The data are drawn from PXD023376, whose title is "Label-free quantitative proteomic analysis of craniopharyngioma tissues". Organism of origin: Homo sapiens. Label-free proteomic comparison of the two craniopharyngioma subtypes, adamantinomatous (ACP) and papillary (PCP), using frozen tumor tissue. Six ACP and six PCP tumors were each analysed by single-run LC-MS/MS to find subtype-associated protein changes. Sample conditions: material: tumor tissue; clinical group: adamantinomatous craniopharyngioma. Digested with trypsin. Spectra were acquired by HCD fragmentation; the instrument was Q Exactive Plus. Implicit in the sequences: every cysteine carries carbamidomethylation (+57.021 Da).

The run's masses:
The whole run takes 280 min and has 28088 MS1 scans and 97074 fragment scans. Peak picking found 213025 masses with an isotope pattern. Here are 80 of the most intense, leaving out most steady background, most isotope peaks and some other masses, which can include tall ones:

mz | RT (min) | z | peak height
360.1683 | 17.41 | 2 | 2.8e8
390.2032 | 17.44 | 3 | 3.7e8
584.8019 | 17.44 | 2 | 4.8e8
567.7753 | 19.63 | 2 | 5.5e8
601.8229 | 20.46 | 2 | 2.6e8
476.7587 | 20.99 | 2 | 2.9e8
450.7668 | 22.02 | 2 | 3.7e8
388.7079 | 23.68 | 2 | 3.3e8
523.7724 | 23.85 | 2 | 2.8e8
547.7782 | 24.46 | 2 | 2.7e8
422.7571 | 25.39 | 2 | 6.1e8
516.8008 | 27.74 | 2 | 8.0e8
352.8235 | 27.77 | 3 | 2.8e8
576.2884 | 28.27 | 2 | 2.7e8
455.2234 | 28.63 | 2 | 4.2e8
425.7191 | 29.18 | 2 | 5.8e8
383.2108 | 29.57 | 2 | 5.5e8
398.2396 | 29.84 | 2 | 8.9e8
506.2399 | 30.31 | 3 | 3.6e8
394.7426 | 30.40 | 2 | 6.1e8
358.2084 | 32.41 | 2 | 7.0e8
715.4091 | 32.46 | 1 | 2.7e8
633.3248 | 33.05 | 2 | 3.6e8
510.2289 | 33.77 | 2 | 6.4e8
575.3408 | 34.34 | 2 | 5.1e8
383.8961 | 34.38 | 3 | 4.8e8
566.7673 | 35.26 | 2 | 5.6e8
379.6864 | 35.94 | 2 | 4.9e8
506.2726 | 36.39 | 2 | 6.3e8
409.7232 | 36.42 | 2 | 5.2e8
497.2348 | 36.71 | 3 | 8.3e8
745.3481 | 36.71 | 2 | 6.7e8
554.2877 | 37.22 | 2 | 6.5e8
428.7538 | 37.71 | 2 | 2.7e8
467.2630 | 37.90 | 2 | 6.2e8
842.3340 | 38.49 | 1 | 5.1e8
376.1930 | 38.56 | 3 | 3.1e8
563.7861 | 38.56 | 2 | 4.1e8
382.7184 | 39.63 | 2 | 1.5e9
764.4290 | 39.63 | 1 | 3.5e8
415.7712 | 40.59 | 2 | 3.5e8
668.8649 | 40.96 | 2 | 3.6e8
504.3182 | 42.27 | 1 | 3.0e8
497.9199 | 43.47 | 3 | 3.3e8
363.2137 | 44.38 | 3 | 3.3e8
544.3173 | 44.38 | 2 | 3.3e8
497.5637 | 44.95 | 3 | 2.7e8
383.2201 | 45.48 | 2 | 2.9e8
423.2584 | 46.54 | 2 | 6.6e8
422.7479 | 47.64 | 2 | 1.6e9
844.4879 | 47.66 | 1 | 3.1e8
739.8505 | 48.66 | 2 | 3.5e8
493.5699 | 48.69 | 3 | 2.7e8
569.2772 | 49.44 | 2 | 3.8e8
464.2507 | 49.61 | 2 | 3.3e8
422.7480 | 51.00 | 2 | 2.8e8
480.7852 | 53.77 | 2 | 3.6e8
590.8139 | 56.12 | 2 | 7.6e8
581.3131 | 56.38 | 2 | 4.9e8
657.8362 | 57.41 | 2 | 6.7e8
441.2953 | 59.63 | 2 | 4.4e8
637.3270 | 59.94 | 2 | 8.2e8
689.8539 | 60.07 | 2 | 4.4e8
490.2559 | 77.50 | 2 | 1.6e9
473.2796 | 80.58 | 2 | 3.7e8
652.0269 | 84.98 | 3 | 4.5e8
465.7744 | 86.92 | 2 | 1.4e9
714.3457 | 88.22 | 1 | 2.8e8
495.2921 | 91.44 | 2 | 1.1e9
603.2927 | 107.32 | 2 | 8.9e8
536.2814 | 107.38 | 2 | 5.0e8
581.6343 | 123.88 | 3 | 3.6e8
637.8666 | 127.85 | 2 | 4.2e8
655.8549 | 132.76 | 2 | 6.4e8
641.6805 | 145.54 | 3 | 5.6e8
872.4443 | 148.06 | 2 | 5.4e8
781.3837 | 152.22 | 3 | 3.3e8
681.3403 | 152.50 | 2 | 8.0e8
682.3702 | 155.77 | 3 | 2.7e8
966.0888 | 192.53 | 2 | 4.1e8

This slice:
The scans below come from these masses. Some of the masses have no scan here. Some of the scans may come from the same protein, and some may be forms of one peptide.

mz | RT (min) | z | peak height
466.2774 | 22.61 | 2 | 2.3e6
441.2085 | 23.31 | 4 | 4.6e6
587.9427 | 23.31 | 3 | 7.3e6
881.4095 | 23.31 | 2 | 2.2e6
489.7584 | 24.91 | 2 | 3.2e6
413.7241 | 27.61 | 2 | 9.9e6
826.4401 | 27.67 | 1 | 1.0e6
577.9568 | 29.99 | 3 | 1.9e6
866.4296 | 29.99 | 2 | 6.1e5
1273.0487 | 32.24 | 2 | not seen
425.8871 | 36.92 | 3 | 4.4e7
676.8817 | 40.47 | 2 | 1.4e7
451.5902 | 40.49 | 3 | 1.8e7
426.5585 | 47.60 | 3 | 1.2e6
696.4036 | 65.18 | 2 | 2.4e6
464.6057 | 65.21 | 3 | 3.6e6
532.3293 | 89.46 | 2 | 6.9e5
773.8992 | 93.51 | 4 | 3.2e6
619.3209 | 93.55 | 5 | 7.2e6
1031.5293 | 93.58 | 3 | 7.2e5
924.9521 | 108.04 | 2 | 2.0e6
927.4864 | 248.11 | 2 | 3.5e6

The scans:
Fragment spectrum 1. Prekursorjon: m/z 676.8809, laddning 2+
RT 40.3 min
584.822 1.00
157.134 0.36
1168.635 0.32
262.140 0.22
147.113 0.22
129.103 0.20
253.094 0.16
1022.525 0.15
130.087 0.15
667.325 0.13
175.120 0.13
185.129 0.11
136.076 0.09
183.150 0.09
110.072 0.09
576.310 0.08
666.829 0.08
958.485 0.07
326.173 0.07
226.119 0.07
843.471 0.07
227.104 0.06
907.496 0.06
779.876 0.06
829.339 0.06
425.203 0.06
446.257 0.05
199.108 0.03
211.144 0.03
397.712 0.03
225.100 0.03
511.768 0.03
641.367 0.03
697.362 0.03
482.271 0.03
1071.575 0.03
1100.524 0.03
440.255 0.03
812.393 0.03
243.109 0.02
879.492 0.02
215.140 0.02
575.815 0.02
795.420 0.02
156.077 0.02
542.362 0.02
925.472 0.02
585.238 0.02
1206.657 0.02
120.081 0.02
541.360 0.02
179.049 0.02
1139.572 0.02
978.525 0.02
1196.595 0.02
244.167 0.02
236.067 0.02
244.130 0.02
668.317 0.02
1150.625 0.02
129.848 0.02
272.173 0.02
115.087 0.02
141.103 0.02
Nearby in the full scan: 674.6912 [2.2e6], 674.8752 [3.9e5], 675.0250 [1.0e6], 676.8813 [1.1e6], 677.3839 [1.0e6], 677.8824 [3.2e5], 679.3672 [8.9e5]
Interpreted peaks: [(129.103, "y(1)-H2O"), (130.087, "y(1)-NH3"), (147.113, "y(1)"), (157.134, "a(2)"), (183.150, "internal LP-CO"), (185.129, "b(2)"), (211.144, "internal LP"), (215.140, "internal TL"), (244.130, "y(2)-H2O"), (262.140, "y(2)"), (326.173, "internal PID"), (482.271, "internal PIDR"), (575.815, "y(10)-H2O++"), (576.310, "y(10)-NH3++"), (584.822, "y(10)++"), (641.367, "y(11)++"), (843.471, "y(7)"), (1071.575, "y(9)"), (1150.625, "y(10)-H2O"), (1168.635, "y(10)"), (1206.657, "b(11)")]
Ranking:
1) ALPIDRPNTLDK	99%
Protein: Rho GTPase-activating protein 36 (ARHGAP36, Q6ZRI8)

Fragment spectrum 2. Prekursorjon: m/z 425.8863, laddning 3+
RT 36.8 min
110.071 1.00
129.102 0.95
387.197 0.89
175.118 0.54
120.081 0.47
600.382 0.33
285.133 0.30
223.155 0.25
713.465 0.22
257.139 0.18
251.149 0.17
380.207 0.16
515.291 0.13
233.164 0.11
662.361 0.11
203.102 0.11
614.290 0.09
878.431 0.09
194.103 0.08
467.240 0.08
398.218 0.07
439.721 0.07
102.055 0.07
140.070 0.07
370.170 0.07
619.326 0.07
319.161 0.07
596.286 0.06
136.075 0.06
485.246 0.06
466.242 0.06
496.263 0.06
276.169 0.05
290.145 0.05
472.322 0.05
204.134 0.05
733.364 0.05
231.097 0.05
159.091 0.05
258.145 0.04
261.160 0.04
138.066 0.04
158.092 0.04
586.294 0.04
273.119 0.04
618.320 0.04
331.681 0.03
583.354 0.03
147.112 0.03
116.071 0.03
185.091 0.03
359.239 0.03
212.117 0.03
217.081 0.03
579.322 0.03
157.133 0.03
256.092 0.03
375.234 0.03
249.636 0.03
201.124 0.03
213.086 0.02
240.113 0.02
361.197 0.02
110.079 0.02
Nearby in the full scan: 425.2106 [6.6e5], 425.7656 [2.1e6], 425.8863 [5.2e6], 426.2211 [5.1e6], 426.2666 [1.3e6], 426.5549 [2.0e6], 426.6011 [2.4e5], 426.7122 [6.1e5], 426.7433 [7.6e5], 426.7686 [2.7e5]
Interpreted peaks: [(102.055, "imm E"), (110.071, "imm H"), (120.081, "imm F"), (158.092, "y(1)-NH3"), (175.118, "y(1)"), (185.091, "internal PD-CO"), (194.103, "y(3)++"), (201.124, "internal LS"), (213.086, "internal PD"), (217.081, "internal SE"), (233.164, "internal FL-CO"), (249.636, "y(4)-NH3++"), (257.139, "a(2)"), (258.145, "y(4)++"), (261.160, "internal FL"), (273.119, "y(2)-NH3"), (276.169, "internal FK"), (285.133, "b(2)"), (290.145, "y(2)"), (331.681, "y(5)++"), (370.170, "y(3)-NH3"), (380.207, "b(3)-H2O"), (387.197, "y(3)"), (398.218, "b(3)"), (439.721, "y(7)++"), (467.240, "b(4)-H2O"), (485.246, "b(4)"), (496.263, "y(8)++"), (515.291, "y(4)"), (586.294, "a(5)"), (596.286, "b(5)-H2O"), (614.290, "b(5)"), (662.361, "y(5)"), (878.431, "y(7)")]
Ranking:
1) HFLSEFKPDR	99%
Protein: Rho GTPase-activating protein 36 (ARHGAP36, Q6ZRI8)

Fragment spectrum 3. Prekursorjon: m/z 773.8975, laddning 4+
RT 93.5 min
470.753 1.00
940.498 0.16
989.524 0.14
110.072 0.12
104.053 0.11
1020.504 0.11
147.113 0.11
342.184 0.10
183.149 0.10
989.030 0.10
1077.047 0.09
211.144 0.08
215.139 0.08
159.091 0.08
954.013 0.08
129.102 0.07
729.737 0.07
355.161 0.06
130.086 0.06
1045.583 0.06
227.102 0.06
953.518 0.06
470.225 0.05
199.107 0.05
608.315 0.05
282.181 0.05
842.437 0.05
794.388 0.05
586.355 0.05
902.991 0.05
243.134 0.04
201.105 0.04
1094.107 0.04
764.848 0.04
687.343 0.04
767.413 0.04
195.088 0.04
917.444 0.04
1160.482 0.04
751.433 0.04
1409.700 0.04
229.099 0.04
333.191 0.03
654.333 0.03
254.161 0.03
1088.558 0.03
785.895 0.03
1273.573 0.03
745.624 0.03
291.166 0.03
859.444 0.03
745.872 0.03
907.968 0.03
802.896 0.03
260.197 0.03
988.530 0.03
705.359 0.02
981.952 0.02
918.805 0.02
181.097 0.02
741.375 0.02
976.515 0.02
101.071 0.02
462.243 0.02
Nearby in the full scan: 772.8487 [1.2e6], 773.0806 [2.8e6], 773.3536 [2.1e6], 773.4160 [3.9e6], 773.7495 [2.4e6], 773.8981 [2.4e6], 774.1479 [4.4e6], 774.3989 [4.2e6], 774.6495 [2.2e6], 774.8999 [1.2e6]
Interpreted peaks: [(101.071, "imm Q"), (110.072, "imm H"), (129.102, "y(1)-H2O"), (130.086, "y(1)-NH3"), (147.113, "y(1)"), (159.091, "imm W"), (181.097, "internal PT-H2O"), (183.149, "a(2)"), (199.107, "internal PT"), (211.144, "b(2)"), (227.102, "internal PE"), (254.161, "internal PR"), (333.191, "y(2)"), (355.161, "internal PEQ"), (462.243, "y(7)-NH3++"), (470.225, "internal PTGVD"), (470.753, "y(7)++"), (608.315, "internal PRPEQ"), (687.343, "y(5)"), (705.359, "y(12)++"), (745.624, "y(26)++++"), (745.872, "y(26)++++ iso1"), (794.388, "internal PRPEQW"), (842.437, "b(15)++"), (940.498, "y(7)"), (981.952, "y(17)++"), (1077.047, "b(20)++"), (1409.700, "y(12)")]
Ranking:
1) IPEQSVLLLHACAHNPTGVDPRPEQWK	90%
Protein: Aspartate aminotransferase, mitochondrial (GOT2, P00505)

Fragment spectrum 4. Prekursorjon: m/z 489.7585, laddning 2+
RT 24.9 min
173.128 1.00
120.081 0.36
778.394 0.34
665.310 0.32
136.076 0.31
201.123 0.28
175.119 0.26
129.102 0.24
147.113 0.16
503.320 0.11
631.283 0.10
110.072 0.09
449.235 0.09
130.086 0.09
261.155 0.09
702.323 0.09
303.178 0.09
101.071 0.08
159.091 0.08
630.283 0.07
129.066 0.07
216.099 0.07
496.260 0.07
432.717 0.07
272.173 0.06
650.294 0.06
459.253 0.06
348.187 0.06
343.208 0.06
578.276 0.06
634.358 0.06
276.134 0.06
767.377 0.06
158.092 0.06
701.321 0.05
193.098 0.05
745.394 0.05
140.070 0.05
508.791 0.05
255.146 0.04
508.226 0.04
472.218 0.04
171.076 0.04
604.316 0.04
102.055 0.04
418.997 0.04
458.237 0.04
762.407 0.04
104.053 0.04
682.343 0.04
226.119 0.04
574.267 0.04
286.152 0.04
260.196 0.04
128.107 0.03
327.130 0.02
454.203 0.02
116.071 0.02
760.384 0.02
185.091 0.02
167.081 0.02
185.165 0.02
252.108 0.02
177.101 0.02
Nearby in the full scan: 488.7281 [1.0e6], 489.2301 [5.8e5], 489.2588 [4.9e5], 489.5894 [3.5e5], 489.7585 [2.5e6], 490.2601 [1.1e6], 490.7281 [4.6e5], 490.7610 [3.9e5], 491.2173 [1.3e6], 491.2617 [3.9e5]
Interpreted peaks: [(102.055, "imm E"), (129.102, "y(1)-H2O"), (130.086, "y(1)-NH3"), (147.113, "y(1)"), (173.128, "a(2)"), (201.123, "b(2)"), (261.155, "y(2)"), (348.187, "y(3)"), (449.235, "y(4)"), (578.276, "y(5)"), (665.310, "y(6)"), (760.384, "y(7)-H2O"), (778.394, "y(7)")]
Ranking:
1) SIISETSNK	99%
Protein: Coiled-coil domain-containing protein 90B, mitochondrial (CCDC90B, Q9GZT6)

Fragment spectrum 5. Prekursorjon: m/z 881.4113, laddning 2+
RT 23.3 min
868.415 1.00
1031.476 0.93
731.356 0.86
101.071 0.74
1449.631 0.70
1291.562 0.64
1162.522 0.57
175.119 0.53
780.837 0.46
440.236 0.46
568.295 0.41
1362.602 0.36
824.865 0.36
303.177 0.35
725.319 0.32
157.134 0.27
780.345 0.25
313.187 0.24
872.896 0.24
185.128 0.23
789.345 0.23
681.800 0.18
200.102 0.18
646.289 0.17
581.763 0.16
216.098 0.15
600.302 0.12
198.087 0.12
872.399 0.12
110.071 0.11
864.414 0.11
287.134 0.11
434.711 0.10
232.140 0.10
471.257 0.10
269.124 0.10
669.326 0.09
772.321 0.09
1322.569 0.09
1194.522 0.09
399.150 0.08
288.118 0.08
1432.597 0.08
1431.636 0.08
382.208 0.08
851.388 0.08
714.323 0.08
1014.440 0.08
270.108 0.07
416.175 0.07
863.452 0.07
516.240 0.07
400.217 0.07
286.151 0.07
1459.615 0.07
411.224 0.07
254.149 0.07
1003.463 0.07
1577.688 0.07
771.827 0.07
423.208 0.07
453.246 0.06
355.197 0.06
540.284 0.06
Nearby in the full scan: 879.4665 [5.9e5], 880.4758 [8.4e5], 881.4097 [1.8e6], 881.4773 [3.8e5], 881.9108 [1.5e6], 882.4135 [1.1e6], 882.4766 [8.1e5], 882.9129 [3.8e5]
Interpreted peaks: [(101.071, "imm Q"), (110.071, "imm H"), (157.134, "a(2)"), (175.119, "y(1)"), (185.128, "b(2)"), (198.087, "internal QS-H2O"), (200.102, "internal AQ"), (216.098, "internal QS"), (269.124, "internal AQS-H2O"), (270.108, "internal SAE-H2O"), (286.151, "y(2)-NH3"), (287.134, "internal AQS"), (288.118, "internal SAE"), (303.177, "y(2)"), (313.187, "b(3)"), (382.208, "b(4)-H2O"), (400.217, "b(4)"), (416.175, "internal QSAE"), (423.208, "y(3)-NH3"), (440.236, "y(3)"), (453.246, "b(5)-H2O"), (471.257, "b(5)"), (516.240, "b(9)++"), (568.295, "y(4)"), (581.763, "y(8)++"), (600.302, "b(6)"), (646.289, "y(9)++"), (681.800, "y(10)++"), (725.319, "y(11)++"), (731.356, "y(5)"), (780.345, "y(12)-H2O++"), (780.837, "y(12)-NH3++"), (789.345, "y(12)++"), (824.865, "y(13)++"), (851.388, "y(6)-NH3"), (868.415, "y(6)"), (872.399, "precursor-H2O++"), (872.896, "precursor-NH3++"), (1014.440, "b(9)-NH3"), (1162.522, "y(8)"), (1194.522, "b(10)"), (1291.562, "y(9)"), (1322.569, "b(11)"), (1362.602, "y(10)"), (1431.636, "y(11)-H2O"), (1432.597, "y(11)-NH3"), (1449.631, "y(11)"), (1577.688, "y(12)")]
Ranking:
1) LAQSAEMYHYQHQR	99%
Protein: Neural proliferation differentiation and control protein 1 (NPDC1, Q9NQX5)

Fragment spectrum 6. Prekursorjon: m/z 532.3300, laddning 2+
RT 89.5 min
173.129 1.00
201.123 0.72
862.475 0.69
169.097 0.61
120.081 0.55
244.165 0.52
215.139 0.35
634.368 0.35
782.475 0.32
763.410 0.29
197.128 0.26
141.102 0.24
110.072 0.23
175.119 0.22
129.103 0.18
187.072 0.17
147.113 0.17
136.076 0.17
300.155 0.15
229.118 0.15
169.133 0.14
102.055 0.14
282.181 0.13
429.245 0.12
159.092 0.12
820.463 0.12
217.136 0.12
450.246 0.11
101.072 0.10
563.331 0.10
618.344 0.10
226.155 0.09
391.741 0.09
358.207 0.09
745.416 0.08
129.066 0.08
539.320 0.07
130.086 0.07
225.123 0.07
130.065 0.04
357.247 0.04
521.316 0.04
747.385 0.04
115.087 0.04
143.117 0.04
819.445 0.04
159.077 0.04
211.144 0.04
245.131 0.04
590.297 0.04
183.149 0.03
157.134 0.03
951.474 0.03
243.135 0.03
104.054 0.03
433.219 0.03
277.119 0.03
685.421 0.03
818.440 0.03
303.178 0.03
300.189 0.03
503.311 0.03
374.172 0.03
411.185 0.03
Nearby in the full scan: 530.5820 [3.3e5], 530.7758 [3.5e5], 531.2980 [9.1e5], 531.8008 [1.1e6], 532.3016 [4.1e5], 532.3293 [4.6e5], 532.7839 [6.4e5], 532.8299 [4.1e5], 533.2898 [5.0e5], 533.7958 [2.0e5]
Interpreted peaks: [(129.103, "y(1)-H2O"), (130.086, "y(1)-NH3"), (141.102, "a(2)"), (147.113, "y(1)"), (169.097, "b(2)"), (226.155, "y(2)-H2O"), (244.165, "y(2)"), (282.181, "b(3)"), (358.207, "y(3)"), (391.741, "y(7)++"), (539.320, "internal PTLLN"), (685.421, "y(6)"), (782.475, "y(7)")]
Ranking:
1) PALPTLLNPK	99%
Protein: Mannosyl-oligosaccharide glucosidase (MOGS, Q13724)

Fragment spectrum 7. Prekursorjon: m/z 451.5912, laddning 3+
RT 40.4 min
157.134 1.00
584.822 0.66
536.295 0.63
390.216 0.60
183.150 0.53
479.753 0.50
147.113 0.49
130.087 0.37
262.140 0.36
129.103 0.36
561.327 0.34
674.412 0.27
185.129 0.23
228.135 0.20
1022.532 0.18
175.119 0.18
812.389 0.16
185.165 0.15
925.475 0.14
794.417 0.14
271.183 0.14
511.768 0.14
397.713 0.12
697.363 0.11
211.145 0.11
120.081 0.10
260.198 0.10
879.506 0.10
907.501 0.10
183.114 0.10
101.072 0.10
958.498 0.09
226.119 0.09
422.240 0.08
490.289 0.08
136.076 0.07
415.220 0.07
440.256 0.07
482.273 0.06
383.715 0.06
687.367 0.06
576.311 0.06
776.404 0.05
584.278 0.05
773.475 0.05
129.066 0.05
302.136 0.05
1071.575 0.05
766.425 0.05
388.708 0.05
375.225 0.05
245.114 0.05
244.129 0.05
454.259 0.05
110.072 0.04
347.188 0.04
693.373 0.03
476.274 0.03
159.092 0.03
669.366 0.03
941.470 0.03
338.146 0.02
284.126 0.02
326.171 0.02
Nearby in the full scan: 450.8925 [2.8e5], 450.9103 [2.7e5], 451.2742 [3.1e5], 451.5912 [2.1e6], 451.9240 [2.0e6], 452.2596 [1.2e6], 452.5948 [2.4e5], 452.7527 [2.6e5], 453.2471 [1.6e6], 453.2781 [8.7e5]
The same neutral mass as scan 1, at another charge and at about the same time. Recurring here: scan 1's b(2), y(1), y(2), y(9) and y(10)++.
Interpreted peaks: [(129.103, "y(1)-H2O"), (130.087, "y(1)-NH3"), (147.113, "y(1)"), (157.134, "a(2)"), (183.150, "internal LP-CO"), (185.129, "b(2)"), (211.145, "internal LP"), (244.129, "y(2)-H2O"), (245.114, "y(2)-NH3"), (262.140, "y(2)"), (326.171, "internal PID"), (375.225, "y(3)"), (390.216, "y(10)+++"), (422.240, "y(7)++"), (476.274, "y(4)"), (479.753, "y(8)++"), (482.273, "internal PIDR"), (536.295, "y(9)++"), (576.311, "y(10)-NH3++"), (584.822, "y(10)++"), (687.367, "y(6)"), (693.373, "internal PIDRPN"), (941.470, "y(8)-NH3"), (958.498, "y(8)"), (1071.575, "y(9)")]
Ranking:
1) ALPIDRPNTLDK	99%
Protein: Rho GTPase-activating protein 36 (ARHGAP36, Q6ZRI8)

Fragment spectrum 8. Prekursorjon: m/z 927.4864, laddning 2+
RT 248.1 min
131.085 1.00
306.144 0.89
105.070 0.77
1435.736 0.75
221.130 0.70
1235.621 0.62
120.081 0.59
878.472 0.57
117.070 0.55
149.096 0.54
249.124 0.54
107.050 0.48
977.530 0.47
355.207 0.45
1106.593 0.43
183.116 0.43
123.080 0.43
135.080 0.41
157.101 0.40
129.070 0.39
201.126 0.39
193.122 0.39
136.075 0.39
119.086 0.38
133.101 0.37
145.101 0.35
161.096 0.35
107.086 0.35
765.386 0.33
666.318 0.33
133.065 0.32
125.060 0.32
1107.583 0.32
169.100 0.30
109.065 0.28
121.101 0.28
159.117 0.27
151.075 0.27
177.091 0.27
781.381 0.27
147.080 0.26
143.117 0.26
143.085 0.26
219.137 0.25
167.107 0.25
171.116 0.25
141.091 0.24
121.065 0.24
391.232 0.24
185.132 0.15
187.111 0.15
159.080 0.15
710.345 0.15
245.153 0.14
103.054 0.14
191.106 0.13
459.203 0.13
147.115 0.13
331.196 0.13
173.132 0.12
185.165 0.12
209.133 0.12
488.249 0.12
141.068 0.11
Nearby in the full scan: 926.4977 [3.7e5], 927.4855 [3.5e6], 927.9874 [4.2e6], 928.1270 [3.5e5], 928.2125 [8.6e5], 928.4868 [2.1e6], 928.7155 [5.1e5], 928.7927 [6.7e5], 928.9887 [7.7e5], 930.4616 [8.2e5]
Interpreted peaks: [(120.081, "imm F"), (221.130, "a(2)"), (249.124, "b(2)"), (306.144, "b(3)"), (488.249, "b(5)-H2O"), (666.318, "y(5)"), (765.386, "y(6)"), (878.472, "y(7)"), (977.530, "y(8)"), (1235.621, "y(10)"), (1435.736, "y(12)")]
Ranking:
1) TFGISLEEVLVNEFTR	99%
Protein: Rho GTPase-activating protein 36 (ARHGAP36, Q6ZRI8)

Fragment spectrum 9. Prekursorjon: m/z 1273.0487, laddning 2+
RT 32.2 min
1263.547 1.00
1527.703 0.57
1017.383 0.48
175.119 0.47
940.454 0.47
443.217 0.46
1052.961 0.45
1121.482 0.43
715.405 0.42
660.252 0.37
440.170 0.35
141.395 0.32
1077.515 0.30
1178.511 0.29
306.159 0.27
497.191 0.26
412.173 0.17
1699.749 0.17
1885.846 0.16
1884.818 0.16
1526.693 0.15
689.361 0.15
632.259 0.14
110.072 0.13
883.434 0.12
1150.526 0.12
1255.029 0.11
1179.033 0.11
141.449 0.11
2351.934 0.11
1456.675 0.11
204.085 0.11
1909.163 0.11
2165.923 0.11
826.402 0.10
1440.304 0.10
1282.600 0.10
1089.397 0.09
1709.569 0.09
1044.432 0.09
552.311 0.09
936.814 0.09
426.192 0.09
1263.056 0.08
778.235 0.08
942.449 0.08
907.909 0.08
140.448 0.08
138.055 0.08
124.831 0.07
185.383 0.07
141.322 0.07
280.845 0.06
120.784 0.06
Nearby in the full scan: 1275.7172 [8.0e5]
Interpreted peaks: no assignments
Ranking: no reliable match

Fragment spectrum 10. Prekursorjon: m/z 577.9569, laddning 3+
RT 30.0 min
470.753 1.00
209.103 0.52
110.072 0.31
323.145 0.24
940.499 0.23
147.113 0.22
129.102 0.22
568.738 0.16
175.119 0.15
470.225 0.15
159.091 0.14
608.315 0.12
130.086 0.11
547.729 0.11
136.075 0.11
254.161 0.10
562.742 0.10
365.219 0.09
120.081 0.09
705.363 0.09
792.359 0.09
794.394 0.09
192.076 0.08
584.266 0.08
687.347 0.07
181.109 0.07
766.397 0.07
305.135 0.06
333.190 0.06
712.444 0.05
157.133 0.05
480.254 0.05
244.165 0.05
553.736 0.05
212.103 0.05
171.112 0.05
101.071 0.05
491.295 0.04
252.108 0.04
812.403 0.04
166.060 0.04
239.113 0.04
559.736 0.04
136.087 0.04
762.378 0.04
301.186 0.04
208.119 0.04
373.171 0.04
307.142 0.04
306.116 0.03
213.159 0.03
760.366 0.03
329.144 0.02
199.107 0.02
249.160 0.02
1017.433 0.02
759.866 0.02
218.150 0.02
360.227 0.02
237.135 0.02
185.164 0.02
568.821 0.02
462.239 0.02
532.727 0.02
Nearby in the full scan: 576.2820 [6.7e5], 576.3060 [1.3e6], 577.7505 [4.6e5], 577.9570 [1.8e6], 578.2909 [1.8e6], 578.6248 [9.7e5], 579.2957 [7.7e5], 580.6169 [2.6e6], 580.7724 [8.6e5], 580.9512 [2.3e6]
Against scan 3, this peptide measures about 1360.71 Da lighter. Shared peaks include that scan's y(1), y(2), y(5), y(7), y(7)++ and y(12)++.
Interpreted peaks: [(101.071, "imm Q"), (110.072, "imm H"), (129.102, "y(1)-H2O"), (130.086, "y(1)-NH3"), (147.113, "y(1)"), (159.091, "imm W"), (171.112, "internal PT-CO"), (181.109, "a(2)"), (199.107, "internal PT"), (209.103, "b(2)"), (212.103, "internal NP"), (252.108, "internal HN"), (254.161, "internal PR"), (305.135, "b(3)-H2O"), (306.116, "b(3)-NH3"), (323.145, "b(3)"), (333.190, "y(2)"), (373.171, "internal TGVD"), (462.239, "y(7)-NH3++"), (470.225, "internal PTGVD"), (470.753, "y(7)++"), (480.254, "internal PRPE"), (608.315, "internal PRPEQ"), (687.347, "y(5)"), (705.363, "y(12)++"), (762.378, "y(13)++"), (792.359, "b(8)"), (794.394, "internal PRPEQW"), (940.499, "y(7)")]
Ranking:
1) AHNPTGVDPRPEQWK	90%
Protein: Aspartate aminotransferase, mitochondrial (GOT2, P00505)

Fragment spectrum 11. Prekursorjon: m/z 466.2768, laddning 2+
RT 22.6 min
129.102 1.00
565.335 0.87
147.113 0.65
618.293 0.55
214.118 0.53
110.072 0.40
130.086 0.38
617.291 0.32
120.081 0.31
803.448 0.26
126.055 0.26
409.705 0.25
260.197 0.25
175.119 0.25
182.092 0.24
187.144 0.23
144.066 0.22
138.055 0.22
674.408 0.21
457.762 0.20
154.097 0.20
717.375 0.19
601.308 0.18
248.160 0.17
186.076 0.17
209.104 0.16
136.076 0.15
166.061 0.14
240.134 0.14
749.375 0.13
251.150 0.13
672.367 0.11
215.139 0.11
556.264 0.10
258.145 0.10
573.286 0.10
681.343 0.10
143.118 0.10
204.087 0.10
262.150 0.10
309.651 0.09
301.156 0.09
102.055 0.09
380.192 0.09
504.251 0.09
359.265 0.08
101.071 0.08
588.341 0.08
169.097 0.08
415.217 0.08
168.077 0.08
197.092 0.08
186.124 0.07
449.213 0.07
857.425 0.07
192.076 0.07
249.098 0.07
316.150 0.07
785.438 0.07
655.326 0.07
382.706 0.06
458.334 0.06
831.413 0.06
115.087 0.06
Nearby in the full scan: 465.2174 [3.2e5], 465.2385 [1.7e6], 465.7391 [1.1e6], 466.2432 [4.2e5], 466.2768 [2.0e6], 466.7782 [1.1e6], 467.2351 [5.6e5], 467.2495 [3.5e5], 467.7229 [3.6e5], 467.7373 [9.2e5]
Interpreted peaks: [(102.055, "imm E"), (129.102, "y(1)-H2O"), (130.086, "y(1)-NH3"), (147.113, "y(1)"), (240.134, "b(2)-H2O"), (258.145, "b(2)"), (260.197, "y(2)"), (316.150, "internal TDV"), (359.265, "y(3)"), (415.217, "internal TDVV"), (457.762, "precursor-NH3++"), (458.334, "y(4)"), (556.264, "b(5)-NH3"), (573.286, "b(5)"), (655.326, "b(6)-NH3"), (674.408, "y(6)"), (785.438, "b(7)"), (803.448, "y(7)")]
Ranking:
1) KETDVVLK	99%
Protein: A-kinase anchor protein 12 (AKAP12, Q02952)

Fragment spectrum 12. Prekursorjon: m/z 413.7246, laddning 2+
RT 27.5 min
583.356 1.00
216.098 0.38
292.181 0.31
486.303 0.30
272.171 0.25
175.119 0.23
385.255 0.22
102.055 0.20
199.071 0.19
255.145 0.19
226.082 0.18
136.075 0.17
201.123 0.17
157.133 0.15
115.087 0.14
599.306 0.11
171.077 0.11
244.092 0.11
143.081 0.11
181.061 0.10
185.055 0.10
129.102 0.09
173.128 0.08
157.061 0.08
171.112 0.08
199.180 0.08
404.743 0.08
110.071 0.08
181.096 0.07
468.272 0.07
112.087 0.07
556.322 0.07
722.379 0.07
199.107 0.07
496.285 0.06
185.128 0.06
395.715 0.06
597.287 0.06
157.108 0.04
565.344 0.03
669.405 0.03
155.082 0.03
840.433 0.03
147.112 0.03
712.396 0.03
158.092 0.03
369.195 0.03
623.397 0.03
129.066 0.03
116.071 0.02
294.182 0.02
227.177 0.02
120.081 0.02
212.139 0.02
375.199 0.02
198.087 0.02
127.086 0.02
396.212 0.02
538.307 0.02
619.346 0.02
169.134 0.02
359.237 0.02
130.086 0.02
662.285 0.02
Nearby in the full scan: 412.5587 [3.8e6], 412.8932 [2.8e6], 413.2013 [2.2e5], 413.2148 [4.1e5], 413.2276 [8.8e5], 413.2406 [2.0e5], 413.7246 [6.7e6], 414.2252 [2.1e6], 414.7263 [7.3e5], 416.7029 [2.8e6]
Interpreted peaks: [(102.055, "imm E"), (112.087, "imm R-NH3"), (157.108, "y(1)-H2O"), (158.092, "y(1)-NH3"), (171.112, "internal PT-CO"), (175.119, "y(1)"), (181.096, "internal PT-H2O"), (199.107, "internal PT"), (216.098, "a(2)"), (226.082, "b(2)-H2O"), (244.092, "b(2)"), (255.145, "y(2)-NH3"), (272.171, "y(2)"), (292.181, "y(5)++"), (385.255, "y(3)"), (486.303, "y(4)"), (565.344, "y(5)-H2O"), (583.356, "y(5)"), (712.396, "y(6)")]
Ranking:
1) NEPTLPR	99%
Protein: Rho GTPase-activating protein 36 (ARHGAP36, Q6ZRI8)

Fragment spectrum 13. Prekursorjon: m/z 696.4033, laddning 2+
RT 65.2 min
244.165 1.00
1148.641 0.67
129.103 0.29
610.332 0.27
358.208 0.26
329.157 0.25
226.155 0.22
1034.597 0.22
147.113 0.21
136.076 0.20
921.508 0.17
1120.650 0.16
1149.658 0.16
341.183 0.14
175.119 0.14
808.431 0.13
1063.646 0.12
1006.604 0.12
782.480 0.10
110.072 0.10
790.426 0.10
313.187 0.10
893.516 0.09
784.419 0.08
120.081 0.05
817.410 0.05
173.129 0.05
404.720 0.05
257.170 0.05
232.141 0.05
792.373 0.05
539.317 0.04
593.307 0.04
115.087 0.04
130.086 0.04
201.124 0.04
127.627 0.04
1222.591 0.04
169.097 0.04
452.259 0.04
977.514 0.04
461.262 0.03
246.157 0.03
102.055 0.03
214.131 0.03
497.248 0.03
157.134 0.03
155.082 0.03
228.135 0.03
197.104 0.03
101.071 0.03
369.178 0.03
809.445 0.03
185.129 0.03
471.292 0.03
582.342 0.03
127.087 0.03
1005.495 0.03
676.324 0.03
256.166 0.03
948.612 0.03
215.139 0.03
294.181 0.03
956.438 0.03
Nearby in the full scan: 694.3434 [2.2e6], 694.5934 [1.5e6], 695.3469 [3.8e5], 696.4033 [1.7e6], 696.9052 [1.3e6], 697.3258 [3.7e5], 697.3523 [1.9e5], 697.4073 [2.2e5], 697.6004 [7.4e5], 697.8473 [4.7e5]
Compared with scan 6, this peptide measures about 328.15 Da heavier. Recurring here: scan 6's y(1), y(2), y(3) and y(7). Moved by the same mass: that scan's b(2) to 497.248 (b(5) here), b(3) to 610.332 (b(6) here).
Interpreted peaks: [(129.103, "y(1)-H2O"), (130.086, "y(1)-NH3"), (147.113, "y(1)"), (157.134, "internal AL-CO"), (169.097, "internal PA"), (185.129, "internal AL"), (197.104, "b(2)-NH3"), (214.131, "b(2)"), (215.139, "internal TL"), (226.155, "y(2)-H2O"), (228.135, "internal LN"), (244.165, "y(2)"), (329.157, "b(3)"), (341.183, "y(3)-NH3"), (358.208, "y(3)"), (404.720, "b(8)++"), (452.259, "b(9)-H2O++"), (461.262, "b(9)++"), (471.292, "y(4)"), (497.248, "b(5)"), (539.317, "internal PTLLN"), (593.307, "b(6)-NH3"), (610.332, "b(6)"), (782.480, "y(7)"), (790.426, "b(8)-H2O"), (808.431, "b(8)"), (893.516, "a(9)"), (921.508, "b(9)"), (1006.604, "a(10)"), (1034.597, "b(10)"), (1063.646, "y(10)"), (1120.650, "a(11)"), (1148.641, "b(11)")]
Ranking:
1) GRDPALPTLLNPK	99%
Protein: Mannosyl-oligosaccharide glucosidase (MOGS, Q13724)

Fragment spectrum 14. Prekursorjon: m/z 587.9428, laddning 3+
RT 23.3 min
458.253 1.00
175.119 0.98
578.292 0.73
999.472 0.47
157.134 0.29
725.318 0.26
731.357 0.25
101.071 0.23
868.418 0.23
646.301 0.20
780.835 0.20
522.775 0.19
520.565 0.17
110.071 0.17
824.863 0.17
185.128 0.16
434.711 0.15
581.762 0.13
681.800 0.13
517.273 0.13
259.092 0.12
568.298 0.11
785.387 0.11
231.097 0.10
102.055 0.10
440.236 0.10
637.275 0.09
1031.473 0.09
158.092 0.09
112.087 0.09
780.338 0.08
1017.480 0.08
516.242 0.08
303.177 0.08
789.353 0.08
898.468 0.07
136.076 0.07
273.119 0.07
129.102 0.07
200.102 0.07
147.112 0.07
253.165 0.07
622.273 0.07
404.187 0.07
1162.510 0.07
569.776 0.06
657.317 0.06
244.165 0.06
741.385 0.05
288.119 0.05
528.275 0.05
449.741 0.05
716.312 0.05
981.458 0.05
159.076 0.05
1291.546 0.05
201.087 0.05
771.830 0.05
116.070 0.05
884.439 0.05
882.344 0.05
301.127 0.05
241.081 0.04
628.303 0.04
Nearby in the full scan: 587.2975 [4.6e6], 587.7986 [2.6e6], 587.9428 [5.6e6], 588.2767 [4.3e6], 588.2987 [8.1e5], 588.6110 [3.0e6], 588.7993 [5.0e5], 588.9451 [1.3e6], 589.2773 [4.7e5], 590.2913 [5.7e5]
The same neutral mass as scan 5, at another charge and at about the same time. Shared peaks include scan 5's y(6), y(8), y(8)++, y(9), y(10)++, y(11)++, y(12)++ and y(13)++.
Interpreted peaks: [(101.071, "imm Q"), (102.055, "imm E"), (110.071, "imm H"), (112.087, "imm R-NH3"), (136.076, "imm Y"), (157.134, "a(2)"), (158.092, "y(1)-NH3"), (159.076, "internal SA"), (175.119, "y(1)"), (185.128, "b(2)"), (200.102, "internal AQ"), (201.087, "internal AE"), (288.119, "internal SAE"), (301.127, "internal YH"), (303.177, "y(2)"), (434.711, "y(6)++"), (440.236, "y(3)"), (516.242, "b(9)++"), (568.298, "y(4)"), (581.762, "y(8)++"), (637.275, "y(9)-H2O++"), (681.800, "y(10)++"), (716.312, "y(11)-H2O++"), (725.318, "y(11)++"), (731.357, "y(5)"), (780.338, "y(12)-H2O++"), (780.835, "y(12)-NH3++"), (789.353, "y(12)++"), (824.863, "y(13)++"), (868.418, "y(6)"), (1031.473, "b(9)"), (1162.510, "y(8)"), (1291.546, "y(9)")]
Ranking:
1) LAQSAEMYHYQHQR	99%
Protein: Neural proliferation differentiation and control protein 1 (NPDC1, Q9NQX5)

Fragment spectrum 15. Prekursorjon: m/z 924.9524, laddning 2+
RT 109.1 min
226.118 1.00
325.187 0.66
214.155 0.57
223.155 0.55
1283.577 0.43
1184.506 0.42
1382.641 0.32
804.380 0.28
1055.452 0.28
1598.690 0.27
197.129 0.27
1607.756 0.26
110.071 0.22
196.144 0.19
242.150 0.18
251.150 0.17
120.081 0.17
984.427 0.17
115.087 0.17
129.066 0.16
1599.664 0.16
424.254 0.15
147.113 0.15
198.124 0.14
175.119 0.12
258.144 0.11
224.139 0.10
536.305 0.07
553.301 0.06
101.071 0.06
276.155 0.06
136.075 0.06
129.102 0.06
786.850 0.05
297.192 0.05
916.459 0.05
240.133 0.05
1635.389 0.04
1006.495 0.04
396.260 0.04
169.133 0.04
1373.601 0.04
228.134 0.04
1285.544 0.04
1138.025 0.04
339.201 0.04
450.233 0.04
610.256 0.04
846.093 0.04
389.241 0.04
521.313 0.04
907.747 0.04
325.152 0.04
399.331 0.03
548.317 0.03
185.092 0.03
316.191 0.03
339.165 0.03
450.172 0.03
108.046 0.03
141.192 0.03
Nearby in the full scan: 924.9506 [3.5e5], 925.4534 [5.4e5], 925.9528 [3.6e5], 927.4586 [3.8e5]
Interpreted peaks: [(101.071, "a(1)"), (120.081, "imm F"), (129.102, "y(1)-H2O"), (147.113, "y(1)"), (198.124, "internal PQ-CO"), (214.155, "a(2)"), (224.139, "b(2)-H2O"), (226.118, "internal PQ"), (228.134, "internal QV"), (242.150, "b(2)"), (258.144, "y(2)-H2O"), (276.155, "y(2)"), (325.187, "internal PQV"), (339.201, "b(3)"), (389.241, "y(3)"), (424.254, "internal PQVV"), (450.233, "b(4)-NH3"), (536.305, "y(4)"), (548.317, "b(5)-H2O"), (553.301, "internal PQVVE"), (804.380, "y(13)++"), (984.427, "y(7)"), (1184.506, "y(9)"), (1283.577, "y(10)"), (1382.641, "y(11)"), (1607.756, "y(13)")]
Ranking:
1) QIPQVVEACCQFIEK	99%
Protein: Rho GTPase-activating protein 36 (ARHGAP36, Q6ZRI8)

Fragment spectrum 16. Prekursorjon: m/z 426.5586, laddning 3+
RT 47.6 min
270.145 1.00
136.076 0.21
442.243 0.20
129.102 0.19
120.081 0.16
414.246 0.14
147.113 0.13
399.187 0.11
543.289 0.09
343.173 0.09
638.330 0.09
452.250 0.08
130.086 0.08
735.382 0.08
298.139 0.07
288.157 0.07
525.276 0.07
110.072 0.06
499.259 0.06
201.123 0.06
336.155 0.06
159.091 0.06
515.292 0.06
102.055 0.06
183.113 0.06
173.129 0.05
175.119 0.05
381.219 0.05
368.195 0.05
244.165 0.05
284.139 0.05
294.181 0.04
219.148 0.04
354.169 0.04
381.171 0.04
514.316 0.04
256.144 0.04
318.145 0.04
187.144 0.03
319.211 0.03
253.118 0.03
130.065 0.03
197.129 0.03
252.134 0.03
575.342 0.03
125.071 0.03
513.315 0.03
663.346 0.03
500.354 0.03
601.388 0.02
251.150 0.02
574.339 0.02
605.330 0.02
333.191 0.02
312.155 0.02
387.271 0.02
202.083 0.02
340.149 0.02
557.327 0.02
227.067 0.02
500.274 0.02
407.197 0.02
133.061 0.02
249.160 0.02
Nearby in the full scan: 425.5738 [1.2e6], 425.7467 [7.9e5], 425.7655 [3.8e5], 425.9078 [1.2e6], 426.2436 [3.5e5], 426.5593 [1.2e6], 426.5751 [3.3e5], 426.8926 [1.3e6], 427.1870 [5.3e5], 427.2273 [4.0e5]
Interpreted peaks: [(102.055, "imm E"), (120.081, "imm F"), (129.102, "y(1)-H2O"), (130.086, "y(1)-NH3"), (147.113, "y(1)"), (159.091, "imm W"), (294.181, "y(2)"), (343.173, "b(3)"), (368.195, "y(6)++"), (414.246, "a(4)"), (442.243, "b(4)"), (452.250, "y(4)"), (515.292, "a(5)"), (525.276, "b(5)-H2O"), (543.289, "b(5)"), (638.330, "y(5)"), (735.382, "y(6)")]
Ranking:
1) REGVTPWASFK	99%
Protein: A-kinase anchor protein 12 (AKAP12, Q02952)

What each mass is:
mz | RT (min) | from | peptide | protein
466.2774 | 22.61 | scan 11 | KETDVVLK | AKAP12
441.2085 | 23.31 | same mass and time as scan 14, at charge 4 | LAQSAEMYHYQHQR | NPDC1
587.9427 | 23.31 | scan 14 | LAQSAEMYHYQHQR | NPDC1
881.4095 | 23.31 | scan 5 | LAQSAEMYHYQHQR | NPDC1
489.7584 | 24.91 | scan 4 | SIISETSNK | CCDC90B
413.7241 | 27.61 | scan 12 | NEPTLPR | ARHGAP36
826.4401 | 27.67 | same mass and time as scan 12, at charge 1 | NEPTLPR | ARHGAP36
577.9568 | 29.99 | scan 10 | AHNPTGVDPRPEQWK | GOT2
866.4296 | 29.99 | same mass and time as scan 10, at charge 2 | AHNPTGVDPRPEQWK | GOT2
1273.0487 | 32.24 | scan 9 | unassigned | -
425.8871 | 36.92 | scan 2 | HFLSEFKPDR | ARHGAP36
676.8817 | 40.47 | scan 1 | ALPIDRPNTLDK | ARHGAP36
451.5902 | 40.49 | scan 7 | ALPIDRPNTLDK | ARHGAP36
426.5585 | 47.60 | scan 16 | REGVTPWASFK | AKAP12
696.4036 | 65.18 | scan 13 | GRDPALPTLLNPK | MOGS
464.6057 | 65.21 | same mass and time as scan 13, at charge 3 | GRDPALPTLLNPK | MOGS
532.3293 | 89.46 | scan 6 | PALPTLLNPK | MOGS
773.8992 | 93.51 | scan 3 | IPEQSVLLLHACAHNPTGVDPRPEQWK | GOT2
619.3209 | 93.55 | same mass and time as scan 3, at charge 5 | IPEQSVLLLHACAHNPTGVDPRPEQWK | GOT2
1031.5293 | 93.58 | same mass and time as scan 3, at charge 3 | IPEQSVLLLHACAHNPTGVDPRPEQWK | GOT2
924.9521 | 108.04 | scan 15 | QIPQVVEACCQFIEK | ARHGAP36
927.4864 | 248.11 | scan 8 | TFGISLEEVLVNEFTR | ARHGAP36

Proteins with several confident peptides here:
- Scans 1, 2, 7, 8, 12 and 15: 5 peptides of Rho GTPase-activating protein 36 (ARHGAP36, Q6ZRI8). These scans cover residues 75-96, 112-127, 171-177 and 234-248 of its 547 residues.
- Scans 3 and 10: 2 peptides of Aspartate aminotransferase, mitochondrial (GOT2, P00505). These scans cover residues 201-227 of its 430 residues.
- Scans 6 and 13: 2 peptides of Mannosyl-oligosaccharide glucosidase (MOGS, Q13724). These scans cover residues 564-576 of its 837 residues.
- Scans 11 and 16: 2 peptides of A-kinase anchor protein 12 (AKAP12, Q02952). These scans cover residues 604-614 and 1088-1095 of its 1782 residues.